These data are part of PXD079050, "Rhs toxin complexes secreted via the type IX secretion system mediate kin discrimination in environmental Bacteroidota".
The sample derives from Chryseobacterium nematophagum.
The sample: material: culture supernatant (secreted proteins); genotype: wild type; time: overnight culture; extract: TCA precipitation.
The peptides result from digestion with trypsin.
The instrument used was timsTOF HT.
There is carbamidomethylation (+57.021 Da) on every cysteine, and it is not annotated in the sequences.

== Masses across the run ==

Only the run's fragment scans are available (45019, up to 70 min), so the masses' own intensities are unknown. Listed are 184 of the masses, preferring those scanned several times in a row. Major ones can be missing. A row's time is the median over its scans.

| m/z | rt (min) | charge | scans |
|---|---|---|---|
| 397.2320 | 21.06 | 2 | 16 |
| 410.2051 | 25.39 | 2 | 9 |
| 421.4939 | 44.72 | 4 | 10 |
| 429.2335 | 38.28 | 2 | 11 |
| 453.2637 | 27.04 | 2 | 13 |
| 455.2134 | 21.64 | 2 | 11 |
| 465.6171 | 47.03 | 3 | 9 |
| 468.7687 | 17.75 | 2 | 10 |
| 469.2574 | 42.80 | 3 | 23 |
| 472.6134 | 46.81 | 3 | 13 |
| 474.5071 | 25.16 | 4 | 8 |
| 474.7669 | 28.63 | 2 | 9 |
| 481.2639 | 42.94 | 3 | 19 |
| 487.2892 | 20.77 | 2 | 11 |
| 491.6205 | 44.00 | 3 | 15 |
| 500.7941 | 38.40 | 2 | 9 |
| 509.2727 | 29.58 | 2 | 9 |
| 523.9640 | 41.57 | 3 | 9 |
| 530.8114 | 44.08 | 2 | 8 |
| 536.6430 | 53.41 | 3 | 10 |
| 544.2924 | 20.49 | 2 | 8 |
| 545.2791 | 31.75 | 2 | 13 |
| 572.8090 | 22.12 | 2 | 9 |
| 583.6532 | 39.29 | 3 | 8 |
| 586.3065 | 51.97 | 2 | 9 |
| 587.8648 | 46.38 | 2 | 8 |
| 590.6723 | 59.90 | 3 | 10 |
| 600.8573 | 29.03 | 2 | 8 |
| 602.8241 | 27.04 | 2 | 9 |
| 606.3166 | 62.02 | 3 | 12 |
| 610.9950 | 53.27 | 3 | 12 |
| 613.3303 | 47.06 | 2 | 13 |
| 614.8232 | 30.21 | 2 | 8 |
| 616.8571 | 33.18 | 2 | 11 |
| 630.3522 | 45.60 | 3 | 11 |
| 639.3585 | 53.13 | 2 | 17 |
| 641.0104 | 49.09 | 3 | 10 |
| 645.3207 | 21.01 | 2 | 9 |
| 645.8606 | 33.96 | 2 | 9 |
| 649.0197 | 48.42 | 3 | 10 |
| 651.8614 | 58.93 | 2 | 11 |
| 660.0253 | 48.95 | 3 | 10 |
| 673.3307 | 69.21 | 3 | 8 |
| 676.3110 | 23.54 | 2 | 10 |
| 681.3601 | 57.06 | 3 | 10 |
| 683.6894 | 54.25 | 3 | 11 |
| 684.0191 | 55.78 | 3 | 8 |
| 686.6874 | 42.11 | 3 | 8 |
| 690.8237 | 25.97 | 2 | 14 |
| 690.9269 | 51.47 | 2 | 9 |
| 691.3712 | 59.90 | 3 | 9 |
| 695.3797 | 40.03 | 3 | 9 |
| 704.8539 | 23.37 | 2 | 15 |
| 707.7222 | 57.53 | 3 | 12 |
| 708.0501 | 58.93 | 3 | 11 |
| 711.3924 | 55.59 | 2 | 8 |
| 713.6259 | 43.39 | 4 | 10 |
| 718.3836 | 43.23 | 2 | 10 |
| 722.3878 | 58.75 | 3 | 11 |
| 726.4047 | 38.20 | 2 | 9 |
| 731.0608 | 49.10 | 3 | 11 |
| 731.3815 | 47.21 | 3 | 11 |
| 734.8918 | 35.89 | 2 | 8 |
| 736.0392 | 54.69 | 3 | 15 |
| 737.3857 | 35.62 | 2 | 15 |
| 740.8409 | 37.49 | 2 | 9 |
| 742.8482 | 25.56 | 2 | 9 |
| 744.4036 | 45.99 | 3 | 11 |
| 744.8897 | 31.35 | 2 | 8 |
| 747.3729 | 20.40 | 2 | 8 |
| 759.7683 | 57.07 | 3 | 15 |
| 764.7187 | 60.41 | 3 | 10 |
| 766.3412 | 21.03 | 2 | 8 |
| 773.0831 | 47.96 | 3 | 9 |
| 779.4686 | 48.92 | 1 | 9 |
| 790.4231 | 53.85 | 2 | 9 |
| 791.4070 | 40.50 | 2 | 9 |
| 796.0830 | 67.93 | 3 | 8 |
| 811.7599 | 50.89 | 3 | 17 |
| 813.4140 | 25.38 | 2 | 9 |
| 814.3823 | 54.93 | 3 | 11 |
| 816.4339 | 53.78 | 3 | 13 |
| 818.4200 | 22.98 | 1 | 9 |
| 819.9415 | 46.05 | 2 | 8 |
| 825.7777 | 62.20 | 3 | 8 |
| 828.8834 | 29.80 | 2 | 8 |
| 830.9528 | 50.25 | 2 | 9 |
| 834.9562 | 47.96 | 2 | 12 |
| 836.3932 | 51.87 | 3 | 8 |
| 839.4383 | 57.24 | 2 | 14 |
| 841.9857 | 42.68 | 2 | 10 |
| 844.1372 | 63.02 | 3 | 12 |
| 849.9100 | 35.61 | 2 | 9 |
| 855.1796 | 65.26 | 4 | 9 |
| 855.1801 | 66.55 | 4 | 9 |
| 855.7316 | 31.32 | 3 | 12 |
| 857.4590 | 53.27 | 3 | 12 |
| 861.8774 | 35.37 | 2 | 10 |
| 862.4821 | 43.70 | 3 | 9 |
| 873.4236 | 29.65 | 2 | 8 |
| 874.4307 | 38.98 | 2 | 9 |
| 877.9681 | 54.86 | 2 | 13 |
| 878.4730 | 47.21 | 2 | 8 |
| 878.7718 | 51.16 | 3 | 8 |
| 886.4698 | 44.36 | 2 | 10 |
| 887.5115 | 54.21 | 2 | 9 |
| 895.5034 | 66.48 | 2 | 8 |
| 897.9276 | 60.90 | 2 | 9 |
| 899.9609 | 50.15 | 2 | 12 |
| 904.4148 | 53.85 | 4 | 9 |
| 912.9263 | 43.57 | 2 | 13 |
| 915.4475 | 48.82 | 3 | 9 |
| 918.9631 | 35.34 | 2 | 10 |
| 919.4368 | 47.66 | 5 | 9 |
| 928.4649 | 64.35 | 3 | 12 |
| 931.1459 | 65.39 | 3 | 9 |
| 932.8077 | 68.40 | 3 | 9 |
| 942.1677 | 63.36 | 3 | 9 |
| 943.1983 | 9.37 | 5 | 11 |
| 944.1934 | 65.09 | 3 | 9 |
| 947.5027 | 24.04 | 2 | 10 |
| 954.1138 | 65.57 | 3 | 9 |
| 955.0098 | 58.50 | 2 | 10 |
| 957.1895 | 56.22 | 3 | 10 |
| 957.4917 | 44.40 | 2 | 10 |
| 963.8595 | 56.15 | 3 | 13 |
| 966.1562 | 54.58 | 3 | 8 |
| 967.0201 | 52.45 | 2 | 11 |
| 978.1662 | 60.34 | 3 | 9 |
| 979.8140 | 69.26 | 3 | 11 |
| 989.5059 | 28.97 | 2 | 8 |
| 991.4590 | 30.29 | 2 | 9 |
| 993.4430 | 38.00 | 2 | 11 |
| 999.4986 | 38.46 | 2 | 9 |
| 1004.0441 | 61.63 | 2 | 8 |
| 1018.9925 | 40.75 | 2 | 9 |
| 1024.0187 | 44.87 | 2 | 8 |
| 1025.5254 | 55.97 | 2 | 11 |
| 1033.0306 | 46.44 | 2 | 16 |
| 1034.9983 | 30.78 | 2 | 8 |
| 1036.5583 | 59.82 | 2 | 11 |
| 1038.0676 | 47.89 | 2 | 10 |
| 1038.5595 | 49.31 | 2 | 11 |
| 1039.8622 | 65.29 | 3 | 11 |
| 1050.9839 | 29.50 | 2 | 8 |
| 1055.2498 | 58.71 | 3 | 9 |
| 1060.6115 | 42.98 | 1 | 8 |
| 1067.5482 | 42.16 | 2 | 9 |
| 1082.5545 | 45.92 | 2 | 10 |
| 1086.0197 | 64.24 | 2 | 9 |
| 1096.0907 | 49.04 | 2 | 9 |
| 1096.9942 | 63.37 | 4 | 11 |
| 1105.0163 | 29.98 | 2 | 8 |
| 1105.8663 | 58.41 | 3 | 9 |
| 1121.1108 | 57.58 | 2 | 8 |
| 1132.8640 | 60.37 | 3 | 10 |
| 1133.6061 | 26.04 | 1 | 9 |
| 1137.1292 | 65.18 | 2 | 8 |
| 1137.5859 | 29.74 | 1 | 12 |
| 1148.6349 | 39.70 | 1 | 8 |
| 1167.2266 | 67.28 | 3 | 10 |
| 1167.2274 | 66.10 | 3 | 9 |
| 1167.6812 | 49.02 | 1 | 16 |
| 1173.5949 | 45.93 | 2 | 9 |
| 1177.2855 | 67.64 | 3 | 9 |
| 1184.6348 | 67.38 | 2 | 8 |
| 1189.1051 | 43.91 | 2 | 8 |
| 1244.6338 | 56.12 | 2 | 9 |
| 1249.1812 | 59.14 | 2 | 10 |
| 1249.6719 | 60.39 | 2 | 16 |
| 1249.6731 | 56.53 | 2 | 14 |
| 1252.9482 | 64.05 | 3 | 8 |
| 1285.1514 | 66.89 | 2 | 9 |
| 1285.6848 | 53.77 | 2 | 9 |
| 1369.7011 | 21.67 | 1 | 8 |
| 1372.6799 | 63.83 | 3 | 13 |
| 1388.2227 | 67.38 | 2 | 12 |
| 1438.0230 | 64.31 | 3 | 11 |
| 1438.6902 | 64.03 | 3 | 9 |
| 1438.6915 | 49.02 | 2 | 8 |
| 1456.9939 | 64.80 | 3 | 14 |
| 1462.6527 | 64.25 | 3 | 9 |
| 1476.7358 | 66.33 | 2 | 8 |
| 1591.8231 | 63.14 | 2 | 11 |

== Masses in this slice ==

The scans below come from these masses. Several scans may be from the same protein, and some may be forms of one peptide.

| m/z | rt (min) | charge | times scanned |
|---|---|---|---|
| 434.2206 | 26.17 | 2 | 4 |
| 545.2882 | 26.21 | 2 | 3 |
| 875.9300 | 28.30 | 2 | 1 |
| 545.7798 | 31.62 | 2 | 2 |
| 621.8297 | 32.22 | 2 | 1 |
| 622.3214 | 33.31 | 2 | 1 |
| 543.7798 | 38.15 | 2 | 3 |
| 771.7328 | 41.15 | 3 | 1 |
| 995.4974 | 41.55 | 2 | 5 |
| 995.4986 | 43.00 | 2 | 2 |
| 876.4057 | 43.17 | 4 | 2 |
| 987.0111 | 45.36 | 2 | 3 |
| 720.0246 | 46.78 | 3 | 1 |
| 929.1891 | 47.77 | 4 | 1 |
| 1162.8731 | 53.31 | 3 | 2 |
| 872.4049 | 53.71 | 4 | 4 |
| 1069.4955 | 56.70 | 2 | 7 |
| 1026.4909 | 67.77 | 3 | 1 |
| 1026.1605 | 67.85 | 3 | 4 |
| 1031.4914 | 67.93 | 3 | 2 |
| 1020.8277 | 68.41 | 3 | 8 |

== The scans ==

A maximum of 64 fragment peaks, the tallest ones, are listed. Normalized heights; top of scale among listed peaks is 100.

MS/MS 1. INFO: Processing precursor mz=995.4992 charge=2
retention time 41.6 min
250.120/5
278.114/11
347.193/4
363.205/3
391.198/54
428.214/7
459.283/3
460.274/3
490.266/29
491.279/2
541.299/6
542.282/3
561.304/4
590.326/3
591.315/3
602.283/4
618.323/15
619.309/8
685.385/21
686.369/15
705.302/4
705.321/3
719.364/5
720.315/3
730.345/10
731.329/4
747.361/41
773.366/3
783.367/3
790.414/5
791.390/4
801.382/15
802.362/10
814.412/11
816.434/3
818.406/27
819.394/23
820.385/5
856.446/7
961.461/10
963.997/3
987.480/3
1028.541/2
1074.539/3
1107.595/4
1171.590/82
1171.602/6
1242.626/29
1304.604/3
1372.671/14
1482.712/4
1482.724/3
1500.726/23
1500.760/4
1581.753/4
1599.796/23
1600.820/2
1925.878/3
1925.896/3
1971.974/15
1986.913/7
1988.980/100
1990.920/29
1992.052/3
Labelled peaks: b3 (391.198); b4 (490.266); y11 (1242.626); b7 (819.394); y13 (1500.726); y14 (1599.796); y6 (685.385); b7-H2O (801.382); b2 (278.114); b6-H2O (730.345); y8 (961.461); b7-NH3 (802.362); b5 (619.309); y10 (1171.602); a2 (250.120); b5-NH3 (602.283); b6-NH3 (731.329); y14-H2O 2+ (791.390); y13-H2O (1482.712); y9 (1074.539); a5 (591.315); a3 (363.205)
Match: NYIVQ[+0.9840]EAPIM[+15.9949]EPELQAK
Conf.: 95%

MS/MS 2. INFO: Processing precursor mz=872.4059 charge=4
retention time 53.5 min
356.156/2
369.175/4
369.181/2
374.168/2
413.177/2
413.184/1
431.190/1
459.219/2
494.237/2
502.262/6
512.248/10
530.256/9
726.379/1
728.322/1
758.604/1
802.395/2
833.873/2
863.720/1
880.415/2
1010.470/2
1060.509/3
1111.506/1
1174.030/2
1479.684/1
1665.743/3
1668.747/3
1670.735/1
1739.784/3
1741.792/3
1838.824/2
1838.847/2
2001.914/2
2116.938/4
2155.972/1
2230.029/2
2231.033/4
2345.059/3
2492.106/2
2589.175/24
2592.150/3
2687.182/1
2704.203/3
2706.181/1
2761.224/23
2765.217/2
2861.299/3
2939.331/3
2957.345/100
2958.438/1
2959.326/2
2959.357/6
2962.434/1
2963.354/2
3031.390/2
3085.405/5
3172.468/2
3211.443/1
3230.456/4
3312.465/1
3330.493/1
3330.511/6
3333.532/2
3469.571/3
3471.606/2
Labelled peaks: y26 (2957.345); y22 (2589.175); y24 (2761.224); b7-H2O (512.248); b7 (530.256); y31 (3330.511); a7 (502.262); y28 (3085.405); y19 isotope (2231.033); int. PVGD (369.175); y18 (2116.938); y14 (1668.747); y20 (2345.059); y15 (1739.784); y31 2+ (1665.743); y23 (2704.203); y26-H2O (2939.331); y17 (2001.914); b6 (459.219); y7 (802.395); y19 (2230.029); b11-H2O (880.415); y16 (1838.847); y21 (2492.106); b32 (3312.465); y30-H2O (3211.443); b9 (726.379); y23-NH3 (2687.182)
Match: GVTGSGAPVGDPFDIDYVAHEMGHQFGANHTFR
Conf.: 99%

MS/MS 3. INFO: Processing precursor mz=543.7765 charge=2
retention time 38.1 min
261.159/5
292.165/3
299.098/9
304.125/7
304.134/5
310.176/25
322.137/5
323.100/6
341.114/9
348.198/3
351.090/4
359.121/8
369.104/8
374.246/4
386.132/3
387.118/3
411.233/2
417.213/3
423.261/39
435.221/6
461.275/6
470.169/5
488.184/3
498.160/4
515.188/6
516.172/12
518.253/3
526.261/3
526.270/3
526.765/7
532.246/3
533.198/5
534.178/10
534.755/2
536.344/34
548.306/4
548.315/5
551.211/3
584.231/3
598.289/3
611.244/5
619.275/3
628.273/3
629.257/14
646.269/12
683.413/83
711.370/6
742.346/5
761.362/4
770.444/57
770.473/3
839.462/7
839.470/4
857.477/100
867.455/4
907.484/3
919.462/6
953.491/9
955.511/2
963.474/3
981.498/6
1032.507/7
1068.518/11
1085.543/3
Labelled peaks: y7 (857.477); y5 (683.413); y6 (770.444); y3 (423.261); y4 (536.344); y2 (310.176); b5-NH3 (534.178); b3-H2O (299.098); y7-H2O (839.462); int. SFIL (461.275); int. SSFI (435.221); int. SSF (322.137); int. FI (261.159); b5-H2O (533.198); int. FIL (374.246); b5 (551.211); b4-H2O (386.132); y2-H2O (292.165); b4-NH3 (387.118)
Match: DNSSFILYK
Conf.: 99%

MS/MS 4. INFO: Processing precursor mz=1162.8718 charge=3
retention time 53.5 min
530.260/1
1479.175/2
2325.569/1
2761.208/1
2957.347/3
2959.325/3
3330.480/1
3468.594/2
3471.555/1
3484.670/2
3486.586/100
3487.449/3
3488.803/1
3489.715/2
The same neutral mass as scan 2, in a different charge state and at about the same time. Recurring here: that scan's b7, y24, y26 and y31.
Labelled peaks: parent (3486.586); y26 (2957.347); y26 2+ (1479.175); y31 (3330.480); b7 (530.260); y24 (2761.208)
Match: GVTGSGAPVGDPFDIDYVAHEMGHQFGANHTFR
Conf.: 60%

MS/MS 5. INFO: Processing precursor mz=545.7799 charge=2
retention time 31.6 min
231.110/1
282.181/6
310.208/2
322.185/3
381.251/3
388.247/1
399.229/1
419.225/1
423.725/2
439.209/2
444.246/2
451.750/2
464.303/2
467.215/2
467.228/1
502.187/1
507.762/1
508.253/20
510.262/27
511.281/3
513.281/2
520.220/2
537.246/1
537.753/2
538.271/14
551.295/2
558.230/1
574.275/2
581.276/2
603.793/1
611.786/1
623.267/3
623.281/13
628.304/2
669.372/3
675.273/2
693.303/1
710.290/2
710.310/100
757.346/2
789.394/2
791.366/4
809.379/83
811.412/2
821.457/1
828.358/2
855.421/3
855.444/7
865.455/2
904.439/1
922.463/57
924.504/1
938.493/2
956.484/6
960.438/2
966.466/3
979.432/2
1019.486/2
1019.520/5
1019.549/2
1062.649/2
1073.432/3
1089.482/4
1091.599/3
Labelled peaks: y6 (710.310); y7 (809.379); y8 (922.463); y9 2+ (510.262); y4 (508.253); y5 (623.281); b3 (282.181); y9 (1019.520); y7-H2O (791.366); b4 (381.251); y2 (322.185)
Match: APLVSDGQ[+0.9840]FR
Conf.: 98%

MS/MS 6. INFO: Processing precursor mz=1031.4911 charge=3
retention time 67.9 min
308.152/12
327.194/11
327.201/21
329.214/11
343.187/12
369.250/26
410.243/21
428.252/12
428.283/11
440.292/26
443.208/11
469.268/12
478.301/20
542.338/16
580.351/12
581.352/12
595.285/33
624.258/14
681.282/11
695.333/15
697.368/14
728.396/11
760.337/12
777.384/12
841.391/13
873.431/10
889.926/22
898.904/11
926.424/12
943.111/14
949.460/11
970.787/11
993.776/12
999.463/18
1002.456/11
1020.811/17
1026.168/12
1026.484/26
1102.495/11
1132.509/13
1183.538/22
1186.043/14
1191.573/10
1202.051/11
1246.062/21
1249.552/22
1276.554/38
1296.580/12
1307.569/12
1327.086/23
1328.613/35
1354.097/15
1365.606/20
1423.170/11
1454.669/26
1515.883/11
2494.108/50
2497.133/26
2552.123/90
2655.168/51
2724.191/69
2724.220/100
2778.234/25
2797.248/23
Labelled peaks: y26 (2724.220); y24 (2552.123); y24 2+ (1276.554); y5 (595.285); y28 2+ (1454.669); b4 (369.250); b5 (440.292); y27-NH3 (2778.234); y25 2+ (1327.086); y22 2+ (1183.538); int. ALAA (327.201); y9 (999.463); y26-NH3 2+ (1354.097); y7 (841.391); b7-H2O (580.351)
Match: LALAATGEYTTFHGGTVSNAMSAM[+15.9949]VTTM[+15.9949]AR
Conf.: 90%

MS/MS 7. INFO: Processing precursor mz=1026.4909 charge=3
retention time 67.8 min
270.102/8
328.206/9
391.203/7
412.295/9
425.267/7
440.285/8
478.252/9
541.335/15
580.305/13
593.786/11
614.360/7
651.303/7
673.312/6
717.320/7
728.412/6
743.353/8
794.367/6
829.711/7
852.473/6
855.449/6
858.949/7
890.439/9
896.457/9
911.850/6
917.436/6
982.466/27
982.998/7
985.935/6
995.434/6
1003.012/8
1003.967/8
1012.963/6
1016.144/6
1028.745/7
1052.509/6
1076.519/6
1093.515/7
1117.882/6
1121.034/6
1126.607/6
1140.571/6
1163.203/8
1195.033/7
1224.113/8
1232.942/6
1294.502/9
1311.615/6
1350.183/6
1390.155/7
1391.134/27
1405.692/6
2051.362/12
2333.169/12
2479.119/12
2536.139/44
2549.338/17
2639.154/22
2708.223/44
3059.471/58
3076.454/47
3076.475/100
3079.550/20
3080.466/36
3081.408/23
Labelled peaks: none
Match: unassigned

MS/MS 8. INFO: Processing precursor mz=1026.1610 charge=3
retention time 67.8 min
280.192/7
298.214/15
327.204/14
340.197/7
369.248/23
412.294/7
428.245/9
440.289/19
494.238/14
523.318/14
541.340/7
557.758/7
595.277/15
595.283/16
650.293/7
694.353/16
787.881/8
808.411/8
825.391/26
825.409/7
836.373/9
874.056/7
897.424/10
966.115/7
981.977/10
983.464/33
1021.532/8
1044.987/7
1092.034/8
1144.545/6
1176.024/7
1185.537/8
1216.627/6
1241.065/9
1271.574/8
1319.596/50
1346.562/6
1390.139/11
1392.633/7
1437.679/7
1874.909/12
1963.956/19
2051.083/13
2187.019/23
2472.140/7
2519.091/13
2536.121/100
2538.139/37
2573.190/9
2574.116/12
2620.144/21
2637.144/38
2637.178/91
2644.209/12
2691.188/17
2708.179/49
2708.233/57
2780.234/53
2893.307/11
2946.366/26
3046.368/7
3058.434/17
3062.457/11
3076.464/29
Compared with scan 6, the neutral mass is about 15.99 Da lighter. Shared peaks include scan 6's b4, b5 and y5. Moved by the same mass: scan 6's y7 to 825.391, y9 to 983.464, y24 to 2536.121, y26 to 2708.233.
Labelled peaks: y24 (2536.121); y25 (2637.178); y26 (2708.233); y9 (983.464); parent (3076.464); y29-NH3 (2946.366); y7 (825.391); b4 (369.248); y21 (2187.019); y25-NH3 (2620.144); b5 (440.289); y26-NH3 (2691.188); y6 (694.353); y5 (595.283); b3 (298.214); int. ALAA (327.204); y4 (494.238); b6-H2O (523.318); y24-NH3 (2519.091); y26-CH4SO (2644.209); b19-NH3 (1874.909); y27 2+ (1390.139); b20 2+ (981.977); y11 (1185.537); y28-H2O 2+ (1437.679); y10 2+ (557.758); y12 2+ (650.293); y24-CH4SO (2472.140); a5 (412.294); b6 (541.340)
Match: LALAATGEYTTFHGGTVSNAMSAMVTTM[+15.9949]AR
Conf.: 90%

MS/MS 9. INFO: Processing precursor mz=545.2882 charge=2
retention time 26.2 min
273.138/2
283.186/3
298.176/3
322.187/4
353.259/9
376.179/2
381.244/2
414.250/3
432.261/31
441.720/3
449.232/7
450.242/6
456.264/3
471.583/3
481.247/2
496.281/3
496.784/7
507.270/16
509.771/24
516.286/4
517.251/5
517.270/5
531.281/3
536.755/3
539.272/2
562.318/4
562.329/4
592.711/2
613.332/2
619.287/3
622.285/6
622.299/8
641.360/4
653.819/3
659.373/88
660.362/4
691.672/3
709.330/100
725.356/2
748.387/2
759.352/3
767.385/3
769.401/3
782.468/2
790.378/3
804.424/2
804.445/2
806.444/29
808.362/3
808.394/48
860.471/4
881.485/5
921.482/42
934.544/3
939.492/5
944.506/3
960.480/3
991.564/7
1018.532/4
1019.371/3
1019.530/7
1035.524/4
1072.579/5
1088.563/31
Relative to scan 5, the neutral mass is about 0.98 Da lighter. Recurring here: that scan's b4 and y2. Moved by the same mass: that scan's y4 to 507.270, y5 to 622.299, y6 to 709.330, y7 to 808.394, y8 to 921.482.
Labelled peaks: y6 (709.330); y7 (808.394); y8 (921.482); y9 2+ (509.771); y4 (507.270); y5 (622.299); y3 (450.242); y2 (322.187); y9 (1018.532); y7-H2O (790.378); b4 (381.244)
Match: APLVSDGQFR
Conf.: 99%
Probable co-eluting peptide: VGKFPLSASGK, 2+, precursor 545.82. Ions: b4 (432.261); y6 (562.318); y7 (659.373); y8 (806.444); y10 (991.564)

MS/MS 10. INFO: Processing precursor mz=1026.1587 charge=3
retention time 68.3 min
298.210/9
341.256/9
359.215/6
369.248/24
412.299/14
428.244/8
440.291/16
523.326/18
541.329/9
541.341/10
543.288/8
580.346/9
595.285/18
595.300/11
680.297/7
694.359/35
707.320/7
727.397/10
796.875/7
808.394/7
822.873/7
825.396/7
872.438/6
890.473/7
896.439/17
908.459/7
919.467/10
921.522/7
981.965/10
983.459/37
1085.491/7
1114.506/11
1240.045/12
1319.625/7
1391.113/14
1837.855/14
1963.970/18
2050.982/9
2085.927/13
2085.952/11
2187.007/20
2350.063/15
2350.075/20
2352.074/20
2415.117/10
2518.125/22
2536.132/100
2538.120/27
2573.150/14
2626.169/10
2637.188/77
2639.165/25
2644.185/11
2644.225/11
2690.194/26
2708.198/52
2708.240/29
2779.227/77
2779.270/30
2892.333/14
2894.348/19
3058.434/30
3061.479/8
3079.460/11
The same precursor as scan 8 and at about the same time. Recurring here: that scan's y5, y6, y7, y9, y21, y24, y25 and y26.
Labelled peaks: y24 (2536.132); y27 (2779.227); y25 (2637.188); y26 (2708.198); y9 (983.459); y6 (694.359); y26-H2O (2690.194); b4 (369.248); y24-H2O (2518.125); y21 (2187.007); y5 (595.285); b6-H2O (523.326); y8 (896.439); b5 (440.291); y22 (2350.063); y28 (2892.333); y18 (1837.855); y23 2+ (1240.045); y20 (2085.952); y10 (1114.506); y26-CH4SO (2644.225); b8 (727.397); y23-CH4SO (2415.117); y9-CH4SO (919.467); b20 2+ (981.965); b3 (298.210); b6 (541.329); a4 (341.256); b7-H2O (580.346); b9 (890.473); y7 (825.396); y21-NH3 2+ (1085.491); b9-H2O (872.438)
Match: LALAATGEYTTFHGGTVSNAMSAMVTTM[+15.9949]AR
Conf.: 99%

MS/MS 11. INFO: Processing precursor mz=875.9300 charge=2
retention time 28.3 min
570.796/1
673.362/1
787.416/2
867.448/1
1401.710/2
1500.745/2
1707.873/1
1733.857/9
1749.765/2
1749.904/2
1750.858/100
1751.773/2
Labelled peaks: parent (1750.858); y7 (787.416); y12 (1401.710); y13 (1500.745); y6 (673.362); y10-H2O 2+ (570.796)
Match: SYVGWQ[+0.9840]KNNPSNSIR
Conf.: 50%
Lower-ranked matches: SYVGWQKN[+0.9840]NPSNSIR, 35%

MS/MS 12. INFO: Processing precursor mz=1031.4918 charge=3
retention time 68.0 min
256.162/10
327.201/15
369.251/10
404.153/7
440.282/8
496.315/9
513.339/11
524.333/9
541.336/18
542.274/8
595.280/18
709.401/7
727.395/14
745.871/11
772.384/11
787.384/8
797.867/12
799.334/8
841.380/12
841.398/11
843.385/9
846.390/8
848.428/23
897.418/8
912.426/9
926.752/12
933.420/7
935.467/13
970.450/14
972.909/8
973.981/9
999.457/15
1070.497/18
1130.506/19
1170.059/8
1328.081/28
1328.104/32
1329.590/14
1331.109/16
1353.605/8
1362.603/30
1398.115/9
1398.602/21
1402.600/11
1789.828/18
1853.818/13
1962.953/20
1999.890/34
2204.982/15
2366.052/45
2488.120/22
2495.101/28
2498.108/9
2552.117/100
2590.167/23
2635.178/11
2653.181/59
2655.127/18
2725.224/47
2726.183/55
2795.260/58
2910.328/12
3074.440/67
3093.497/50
The same precursor as scan 6 and at about the same time. Recurring here: that scan's b4, b5, y5, y7, y9 and y24.
Labelled peaks: y24 (2552.117); y25 (2653.181); y27 (2795.260); y22 (2366.052); y26 2+ (1362.603); y23 (2495.101); y8-CH4SO (848.428); y24-CH4SO (2488.120); b20 (1962.953); y10 (1130.506); y5 (595.280); b6 (541.336); y18-CH4SO (1789.828); int. ALAA (327.201); y9 (999.457); b8 (727.395); y18 (1853.818); y25-H2O (2635.178); y13 (1402.600); y7 (841.398); a6 (513.339); b15 2+ (745.871); b4 (369.251); y27 2+ (1398.115); y8 (912.426); y26-H2O 2+ (1353.605); b5 (440.282); b16-H2O 2+ (787.384); b8-H2O (709.401)
Match: LALAATGEYTTFHGGTVSNAMSAM[+15.9949]VTTM[+15.9949]AR
Conf.: 90%

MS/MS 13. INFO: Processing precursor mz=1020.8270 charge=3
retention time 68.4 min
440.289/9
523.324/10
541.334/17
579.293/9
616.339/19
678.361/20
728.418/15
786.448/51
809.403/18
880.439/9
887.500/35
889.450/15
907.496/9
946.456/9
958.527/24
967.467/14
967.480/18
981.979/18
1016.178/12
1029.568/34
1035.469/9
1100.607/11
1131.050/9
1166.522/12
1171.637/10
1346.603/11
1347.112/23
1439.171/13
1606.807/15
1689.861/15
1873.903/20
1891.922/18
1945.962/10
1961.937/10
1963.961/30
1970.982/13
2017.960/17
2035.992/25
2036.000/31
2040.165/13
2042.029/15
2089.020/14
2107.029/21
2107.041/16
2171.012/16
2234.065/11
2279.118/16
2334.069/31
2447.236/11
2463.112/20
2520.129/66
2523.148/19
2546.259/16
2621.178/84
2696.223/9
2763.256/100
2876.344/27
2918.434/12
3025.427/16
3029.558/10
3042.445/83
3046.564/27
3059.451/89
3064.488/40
Relative to scan 10, the neutral mass is about 16.00 Da lighter. Recurring here: scan 10's b5, b6 and b20 2+. Shifted by that mass: that scan's y5 to 579.293, y6 to 678.361, y7 to 809.403, y8 to 880.439, y9 to 967.467.
Labelled peaks: y27 (2763.256); y25 (2621.178); y24 (2520.129); y22 (2334.069); y28 (2876.344); y26 2+ isotope (1347.112); b19-H2O (1873.903); y6 (678.361); y23 (2463.112); b20 2+ (981.979); y7 (809.403); b19 (1891.922); b6 (541.334); y21 (2171.012); b18 2+ (889.450); y9 (967.467); y26 2+ (1346.603); b23-H2O (2234.065); b6-H2O (523.324); y5 (579.293); y8 (880.439); b19 2+ (946.456); b5 (440.289)
Match: LALAATGEYTTFHGGTVSNAMSAMVTTMAR
Conf.: 99%

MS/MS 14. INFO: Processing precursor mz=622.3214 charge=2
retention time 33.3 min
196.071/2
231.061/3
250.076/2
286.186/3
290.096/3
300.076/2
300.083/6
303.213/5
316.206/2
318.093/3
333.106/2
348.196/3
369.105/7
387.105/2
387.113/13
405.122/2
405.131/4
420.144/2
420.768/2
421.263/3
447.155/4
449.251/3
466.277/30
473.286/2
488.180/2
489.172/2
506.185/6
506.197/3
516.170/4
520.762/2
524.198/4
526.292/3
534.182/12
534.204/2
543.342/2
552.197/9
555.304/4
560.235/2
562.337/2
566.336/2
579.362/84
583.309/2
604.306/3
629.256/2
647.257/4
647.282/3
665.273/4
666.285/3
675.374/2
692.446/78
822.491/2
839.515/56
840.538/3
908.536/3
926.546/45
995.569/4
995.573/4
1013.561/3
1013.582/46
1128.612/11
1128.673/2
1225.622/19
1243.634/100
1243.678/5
Labelled peaks: parent (1243.634); y4 (579.362); y5 (692.446); y6 (839.515); y8 (1013.582); y7 (926.546); y3 (466.277); b4-H2O (387.113); b5-H2O (534.182); y9 (1128.612); b5 (552.197); b3-H2O (300.083); y2 (303.213); a5 (524.198); b6-H2O (647.257); b6 (665.273); y8-H2O (995.569); y7-H2O (908.536); b2 (231.061); a3 (290.096); b3 (318.093); y2-NH3 (286.186); y3-NH3 (449.251); b4 (405.122); y4-NH3 (562.337); y6-NH3 (822.491)
Match: DN[+0.9840]SSFILYKR
Conf.: 98%

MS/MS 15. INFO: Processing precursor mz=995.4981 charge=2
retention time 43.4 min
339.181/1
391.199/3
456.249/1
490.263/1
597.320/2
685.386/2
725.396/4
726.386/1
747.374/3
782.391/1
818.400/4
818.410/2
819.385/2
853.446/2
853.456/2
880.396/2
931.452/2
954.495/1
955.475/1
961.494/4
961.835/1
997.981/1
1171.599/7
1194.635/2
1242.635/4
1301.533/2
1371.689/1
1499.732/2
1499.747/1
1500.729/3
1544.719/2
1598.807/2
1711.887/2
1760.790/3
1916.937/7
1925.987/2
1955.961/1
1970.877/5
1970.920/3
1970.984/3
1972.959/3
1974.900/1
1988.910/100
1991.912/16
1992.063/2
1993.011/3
Labelled peaks: y10 (1171.599); y11 (1242.635); b7 (818.400); b3 (391.199); b6 (747.374); y6 (685.386); y14 (1598.807); y15 (1711.887); y13 (1499.747); y12 (1371.689); b4 (490.263)
Match: NYIVQEAPIM[+15.9949]EPELQAK picked at isotope +1
Conf.: 90%

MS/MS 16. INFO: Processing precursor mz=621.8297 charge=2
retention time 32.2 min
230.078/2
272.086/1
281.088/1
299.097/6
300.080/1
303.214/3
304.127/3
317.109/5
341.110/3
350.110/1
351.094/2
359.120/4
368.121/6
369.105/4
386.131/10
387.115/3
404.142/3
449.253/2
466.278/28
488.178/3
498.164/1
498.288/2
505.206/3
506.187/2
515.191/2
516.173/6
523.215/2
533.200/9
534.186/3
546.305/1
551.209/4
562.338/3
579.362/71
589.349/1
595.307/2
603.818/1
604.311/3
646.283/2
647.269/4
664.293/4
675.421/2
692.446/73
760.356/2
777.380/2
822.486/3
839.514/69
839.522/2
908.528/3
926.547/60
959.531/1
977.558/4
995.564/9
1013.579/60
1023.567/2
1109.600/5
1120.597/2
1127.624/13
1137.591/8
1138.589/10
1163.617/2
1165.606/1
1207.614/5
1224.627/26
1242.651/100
Compared with scan 14, this peptide measures about 0.98 Da lighter. Recurring here: that scan's y2, y3, y4, y5, y6, y7 and y8. Moved by the same mass: that scan's b2 to 230.078, b3 to 317.109, b4 to 404.142, b5 to 551.209, b6 to 664.293.
Labelled peaks: parent (1242.651); y5 (692.446); y4 (579.362); y6 (839.514); y7 (926.547); y8 (1013.579); y3 (466.278); y9 (1127.624); b4-H2O (386.131); b5-H2O (533.200); y8-H2O (995.564); b3-H2O (299.097); b3 (317.109); b5 (551.209); b6-NH3 (647.269); b6 (664.293); y2 (303.214); b4-NH3 (387.115); b5-NH3 (534.186); y6-NH3 (822.486); y7-H2O (908.528); y4-NH3 (562.338); b4 (404.142); y8-H2O 2+ (498.288); b2 (230.078); y3-NH3 (449.253); y5-NH3 (675.421); a5 (523.215); b7-NH3 (760.356); b7 (777.380); b6-H2O (646.283); b3-NH3 (300.080)
Match: DNSSFILYKR
Conf.: 99%

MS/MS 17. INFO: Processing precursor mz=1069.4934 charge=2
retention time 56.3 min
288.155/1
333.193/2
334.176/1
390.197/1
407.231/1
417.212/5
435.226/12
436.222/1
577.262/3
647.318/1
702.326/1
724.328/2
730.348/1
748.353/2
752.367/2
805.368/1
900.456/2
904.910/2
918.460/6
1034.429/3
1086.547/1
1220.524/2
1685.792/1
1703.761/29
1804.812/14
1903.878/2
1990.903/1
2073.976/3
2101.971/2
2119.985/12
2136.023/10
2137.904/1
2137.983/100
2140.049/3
Labelled peaks: parent (2137.983); y14 (1703.761); y15 (1804.812); b4 (435.226); b9 (918.460); b4-H2O (417.212); y4 (577.262); y7 (1034.429); y9 (1220.524); b7 (748.353); y16 (1903.878); b9-H2O (900.456); y5 (724.328); y2 (333.193); a4 (407.231); b7-H2O (730.348); int. SVT (288.155); b8 (805.368); b3 (334.176); y17 (1990.903); b11-H2O (1086.547)
Match: FSVTPDTGISVM[+15.9949]YFDEWK
Conf.: 99%

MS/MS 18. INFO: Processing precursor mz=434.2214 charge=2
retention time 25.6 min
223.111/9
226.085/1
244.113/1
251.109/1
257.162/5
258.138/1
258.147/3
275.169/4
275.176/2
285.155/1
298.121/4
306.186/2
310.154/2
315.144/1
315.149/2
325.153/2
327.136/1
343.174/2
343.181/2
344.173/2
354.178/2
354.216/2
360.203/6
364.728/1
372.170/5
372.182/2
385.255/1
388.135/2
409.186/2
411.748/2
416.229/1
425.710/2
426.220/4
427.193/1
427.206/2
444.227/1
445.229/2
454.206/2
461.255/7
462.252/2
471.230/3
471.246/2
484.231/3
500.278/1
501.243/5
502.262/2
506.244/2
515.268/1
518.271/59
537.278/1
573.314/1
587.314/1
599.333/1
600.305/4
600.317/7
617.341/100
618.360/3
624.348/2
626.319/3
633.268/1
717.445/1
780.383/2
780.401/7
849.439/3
Labelled peaks: y5 (617.341); y4 (518.271); a2 (223.111); y5-NH3 (600.317); y6 (780.401); y3 (461.255); y4-NH3 (501.243); y2-H2O (257.162); y2 (275.169); y2-NH3 (258.147); int. VGW (343.174); parent-NH3 2+ (425.710); int. WQ (315.144); y3-NH3 (444.227)
Match: SYVGWQK
Conf.: 99%

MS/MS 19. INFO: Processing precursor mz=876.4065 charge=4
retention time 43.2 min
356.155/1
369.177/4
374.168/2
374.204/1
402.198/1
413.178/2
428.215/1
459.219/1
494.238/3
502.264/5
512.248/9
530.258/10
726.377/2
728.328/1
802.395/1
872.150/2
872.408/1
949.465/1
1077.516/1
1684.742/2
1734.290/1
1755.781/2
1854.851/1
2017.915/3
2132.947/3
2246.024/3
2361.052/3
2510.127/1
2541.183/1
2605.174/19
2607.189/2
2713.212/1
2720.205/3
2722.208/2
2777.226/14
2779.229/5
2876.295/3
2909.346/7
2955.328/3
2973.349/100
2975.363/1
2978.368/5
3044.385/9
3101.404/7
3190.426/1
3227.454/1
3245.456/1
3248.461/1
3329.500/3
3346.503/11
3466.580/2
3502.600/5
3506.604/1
Against scan 2, the neutral mass is about 16.00 Da heavier. Recurring here: that scan's b6, b7, b9 and y7. Shifted by that mass: scan 2's y14 to 1684.742, y15 to 1755.781, y16 to 1854.851, y17 to 2017.915, y18 to 2132.947.
Labelled peaks: y26 (2973.349); y22 (2605.174); y24 (2777.226); y31 (3346.503); b7 (530.258); b7-H2O (512.248); y27 (3044.385); y28 (3101.404); y26-CH4SO (2909.346); a7 (502.264); parent (3502.600); int. PVGD (369.177); y18 (2132.947); y25 (2876.295); y20 (2361.052); y17 (2017.915); y23 (2720.205); y31-NH3 (3329.500); y26-H2O (2955.328); y19 (2246.024); y15 (1755.781); b9 (726.377); y14 (1684.742); parent-NH3 4+ (872.150); b6 (459.219); b5 (402.198); y16 (1854.851); y22-CH4SO (2541.183); y7 (802.395); y8 (949.465); y30 (3245.456); parent-NH3 4+ isotope (872.408); y24-CH4SO (2713.212); y30-H2O (3227.454); a5 (374.204); y9 (1077.516)
Match: GVTGSGAPVGDPFDIDYVAHEM[+15.9949]GHQFGANHTFR
Conf.: 99%

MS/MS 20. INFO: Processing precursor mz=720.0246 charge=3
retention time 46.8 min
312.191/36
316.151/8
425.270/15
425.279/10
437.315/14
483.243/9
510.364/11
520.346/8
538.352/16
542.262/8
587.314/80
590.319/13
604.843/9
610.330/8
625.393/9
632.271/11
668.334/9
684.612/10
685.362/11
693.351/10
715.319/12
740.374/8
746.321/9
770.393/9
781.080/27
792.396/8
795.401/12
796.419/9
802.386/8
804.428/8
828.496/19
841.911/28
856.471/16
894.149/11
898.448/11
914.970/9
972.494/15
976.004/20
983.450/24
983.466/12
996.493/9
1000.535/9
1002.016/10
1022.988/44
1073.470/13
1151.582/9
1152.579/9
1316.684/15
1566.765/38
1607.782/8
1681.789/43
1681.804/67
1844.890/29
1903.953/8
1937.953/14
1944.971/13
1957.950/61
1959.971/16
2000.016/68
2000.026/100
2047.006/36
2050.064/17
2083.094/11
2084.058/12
Labelled peaks: y16 (1957.950); y17 2+ (1022.988); y14 (1681.789); y13 (1566.765); y11 (1316.684); y8 (972.494); y12 2+ (740.374)
Match: ISYLDSYTKDN[+0.9840]SSFILYK
Conf.: 55%

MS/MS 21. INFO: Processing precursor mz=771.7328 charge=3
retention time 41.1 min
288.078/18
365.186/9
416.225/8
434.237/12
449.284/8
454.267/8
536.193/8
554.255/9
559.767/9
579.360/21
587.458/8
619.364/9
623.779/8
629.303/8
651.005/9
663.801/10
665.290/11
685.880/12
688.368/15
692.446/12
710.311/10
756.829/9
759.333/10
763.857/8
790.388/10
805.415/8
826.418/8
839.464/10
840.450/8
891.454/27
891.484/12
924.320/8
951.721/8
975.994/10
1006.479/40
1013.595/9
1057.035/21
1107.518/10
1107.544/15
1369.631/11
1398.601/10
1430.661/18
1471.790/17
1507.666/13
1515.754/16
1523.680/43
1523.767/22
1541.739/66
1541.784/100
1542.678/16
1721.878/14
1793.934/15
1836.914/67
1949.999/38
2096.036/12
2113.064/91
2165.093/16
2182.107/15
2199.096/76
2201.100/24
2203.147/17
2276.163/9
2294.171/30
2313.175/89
Labelled peaks: y17 (2113.064); parent (2313.175); y15 (1836.914); y16 (1949.999); y4 (579.360); y17 2+ (1057.035); y12 (1471.790); y14 (1721.878); y11 2+ (685.880); y5 (692.446); y17-NH3 (2096.036); b12-H2O (1369.631)
Match: ISYLDSYTKDNSSFILYKR
Conf.: 99%

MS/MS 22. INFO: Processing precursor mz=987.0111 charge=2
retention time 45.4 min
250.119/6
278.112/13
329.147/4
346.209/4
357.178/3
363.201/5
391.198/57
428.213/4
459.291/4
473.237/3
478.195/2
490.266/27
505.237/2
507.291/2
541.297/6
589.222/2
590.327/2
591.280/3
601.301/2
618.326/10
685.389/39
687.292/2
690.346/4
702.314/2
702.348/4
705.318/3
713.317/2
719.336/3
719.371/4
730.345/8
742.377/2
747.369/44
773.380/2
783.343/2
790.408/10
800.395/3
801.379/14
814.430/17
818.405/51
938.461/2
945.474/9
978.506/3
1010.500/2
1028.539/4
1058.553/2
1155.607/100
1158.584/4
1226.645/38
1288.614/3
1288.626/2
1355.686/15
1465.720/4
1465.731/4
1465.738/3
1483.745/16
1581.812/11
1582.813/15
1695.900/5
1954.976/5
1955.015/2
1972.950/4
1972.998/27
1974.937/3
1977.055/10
Compared with scan 1, this peptide measures about 16.98 Da lighter. The peaks in common include that scan's b2, b3, b4 and y6. Moved by the same mass: scan 1's y13 to 1483.745, y14 to 1582.813.
Labelled peaks: y10 (1155.607); b3 (391.198); b7 (818.405); b6 (747.369); y6 (685.389); y11 (1226.645); parent (1972.998); b4 (490.266); y7 (814.430); y13 (1483.745); y14 (1582.813); y12 (1355.686); b7-NH3 (801.379); b2 (278.112); a7 (790.408); b5 (618.326); y8 (945.474); b6-NH3 (730.345); a2 (250.119); y15 (1695.900); a3 (363.201); int. QEA (329.147); int. VQEA (428.213); y4 (459.291); y3 (346.209); b9 (1028.539); a6 (719.371); int. VQE (357.178); b7-H2O (800.395); y13-H2O (1465.738); y8 2+ (473.237); b5-NH3 (601.301); b11 (1288.626); a5 (590.327); y13 2+ (742.377); y9 (1058.553)
Match: NYIVQEAPIMEPELQAK
Conf.: 99%

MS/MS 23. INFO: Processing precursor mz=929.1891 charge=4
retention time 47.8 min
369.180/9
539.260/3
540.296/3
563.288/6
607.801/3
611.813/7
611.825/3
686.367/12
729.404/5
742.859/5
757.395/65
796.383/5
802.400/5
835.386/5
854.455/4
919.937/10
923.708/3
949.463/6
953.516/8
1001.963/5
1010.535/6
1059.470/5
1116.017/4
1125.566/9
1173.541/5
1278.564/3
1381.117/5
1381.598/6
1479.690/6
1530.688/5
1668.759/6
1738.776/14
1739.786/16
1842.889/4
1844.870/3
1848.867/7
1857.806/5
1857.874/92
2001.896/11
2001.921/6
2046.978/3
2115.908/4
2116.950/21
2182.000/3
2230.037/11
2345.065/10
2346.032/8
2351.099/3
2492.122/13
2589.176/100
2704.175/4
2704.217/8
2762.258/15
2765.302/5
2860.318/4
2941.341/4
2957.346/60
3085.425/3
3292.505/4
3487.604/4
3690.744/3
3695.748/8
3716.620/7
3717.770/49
Against scan 2, this peptide measures about 227.13 Da heavier. The peaks in common include scan 2's y18, y19, y20, y21, y22, y23, y26 and y28. Moved by the same mass: that scan's b6 to 686.367 (b8 here), b7 to 757.395 (b9 here), b9 to 953.516 (b11 here).
Labelled peaks: y22 (2589.176); b19-H2O (1857.874); b9 (757.395); y26 (2957.346); y18 (2116.950); y15 (1739.786); y21 (2492.122); b8 (686.367); y19 (2230.037); y20 (2345.065); y16 2+ (919.937); b13 (1125.566); int. PVGD (369.180); y23 (2704.217); b11 (953.516); b14 2+ (611.813); y14 (1668.759); b12 (1010.535); y8 (949.463); b13 2+ (563.288); y17 (2001.921); a9 (729.404); b27 (2765.302); b16 2+ (742.859); y7 (802.400); y24 2+ (1381.117); y25 (2860.318); b10 (854.455); y28 (3085.425); y10 2+ (607.801); y9 2+ (539.260)
Match: ARGVTGSGAPVGDPFDIDYVAHEMGHQFGANHTFR
Conf.: 99%

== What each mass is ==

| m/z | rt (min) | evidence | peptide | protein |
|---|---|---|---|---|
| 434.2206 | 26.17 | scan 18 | SYVGWQK | T9SS C-terminal target domain-containing protein (A0A3M7L8S5) |
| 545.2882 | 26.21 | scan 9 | APLVSDGQFR | T9SS C-terminal target domain-containing protein (A0A3M7L8S5) |
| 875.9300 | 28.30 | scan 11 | SYVGWQ[+0.9840]KNNPSNSIR (site uncertain) | T9SS C-terminal target domain-containing protein (A0A3M7L8S5) |
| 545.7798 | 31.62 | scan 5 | APLVSDGQ[+0.9840]FR | T9SS C-terminal target domain-containing protein (A0A3M7L8S5) |
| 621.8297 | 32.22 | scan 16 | DNSSFILYKR | T9SS C-terminal target domain-containing protein (A0A3M7L8S5) |
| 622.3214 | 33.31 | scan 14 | DN[+0.9840]SSFILYKR | T9SS C-terminal target domain-containing protein (A0A3M7L8S5) |
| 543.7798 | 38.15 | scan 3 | DNSSFILYK | T9SS C-terminal target domain-containing protein (A0A3M7L8S5) |
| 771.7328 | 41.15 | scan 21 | ISYLDSYTKDNSSFILYKR | T9SS C-terminal target domain-containing protein (A0A3M7L8S5) |
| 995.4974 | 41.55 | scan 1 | NYIVQ[+0.9840]EAPIM[+15.9949]EPELQAK | T9SS C-terminal target domain-containing protein (A0A3M7L8S5) |
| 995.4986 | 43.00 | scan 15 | NYIVQEAPIM[+15.9949]EPELQAK picked at isotope +1 | T9SS C-terminal target domain-containing protein (A0A3M7L8S5) |
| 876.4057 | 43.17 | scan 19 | GVTGSGAPVGDPFDIDYVAHEM[+15.9949]GHQFGANHTFR | T9SS C-terminal target domain-containing protein (A0A3M7L8S5) |
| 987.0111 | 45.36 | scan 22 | NYIVQEAPIMEPELQAK | T9SS C-terminal target domain-containing protein (A0A3M7L8S5) |
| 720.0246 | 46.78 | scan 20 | ISYLDSYTKDN[+0.9840]SSFILYK (uncertain) | T9SS C-terminal target domain-containing protein (A0A3M7L8S5), if the peptide is right |
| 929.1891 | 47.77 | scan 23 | ARGVTGSGAPVGDPFDIDYVAHEMGHQFGANHTFR | T9SS C-terminal target domain-containing protein (A0A3M7L8S5) |
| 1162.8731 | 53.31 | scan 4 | GVTGSGAPVGDPFDIDYVAHEMGHQFGANHTFR (uncertain) | T9SS C-terminal target domain-containing protein (A0A3M7L8S5), if the peptide is right |
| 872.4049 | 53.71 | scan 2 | GVTGSGAPVGDPFDIDYVAHEMGHQFGANHTFR | T9SS C-terminal target domain-containing protein (A0A3M7L8S5) |
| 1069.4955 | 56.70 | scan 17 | FSVTPDTGISVM[+15.9949]YFDEWK | T9SS C-terminal target domain-containing protein (A0A3M7L8S5) |
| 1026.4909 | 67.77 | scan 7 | unassigned | - |
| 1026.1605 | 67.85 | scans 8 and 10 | LALAATGEYTTFHGGTVSNAMSAMVTTM[+15.9949]AR | T9SS C-terminal target domain-containing protein (A0A3M7L8S5) |
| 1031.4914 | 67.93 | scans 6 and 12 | LALAATGEYTTFHGGTVSNAMSAM[+15.9949]VTTM[+15.9949]AR | T9SS C-terminal target domain-containing protein (A0A3M7L8S5) |
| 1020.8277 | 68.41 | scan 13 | LALAATGEYTTFHGGTVSNAMSAMVTTMAR | T9SS C-terminal target domain-containing protein (A0A3M7L8S5) |

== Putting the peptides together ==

- Scans 1, 2, 3, 5, 6, 8, 9, 10, 11, 12, 13, 14, 15, 16, 17, 18, 19, 21, 22 and 23: 11 peptides of T9SS C-terminal target domain-containing protein (D1632_16740, A0A3M7L8S5). These scans cover residues 87-103, 109-160, 191-200, 204-233 and 315-349 of its 732 residues. Scans 4 and 20 may belong here too.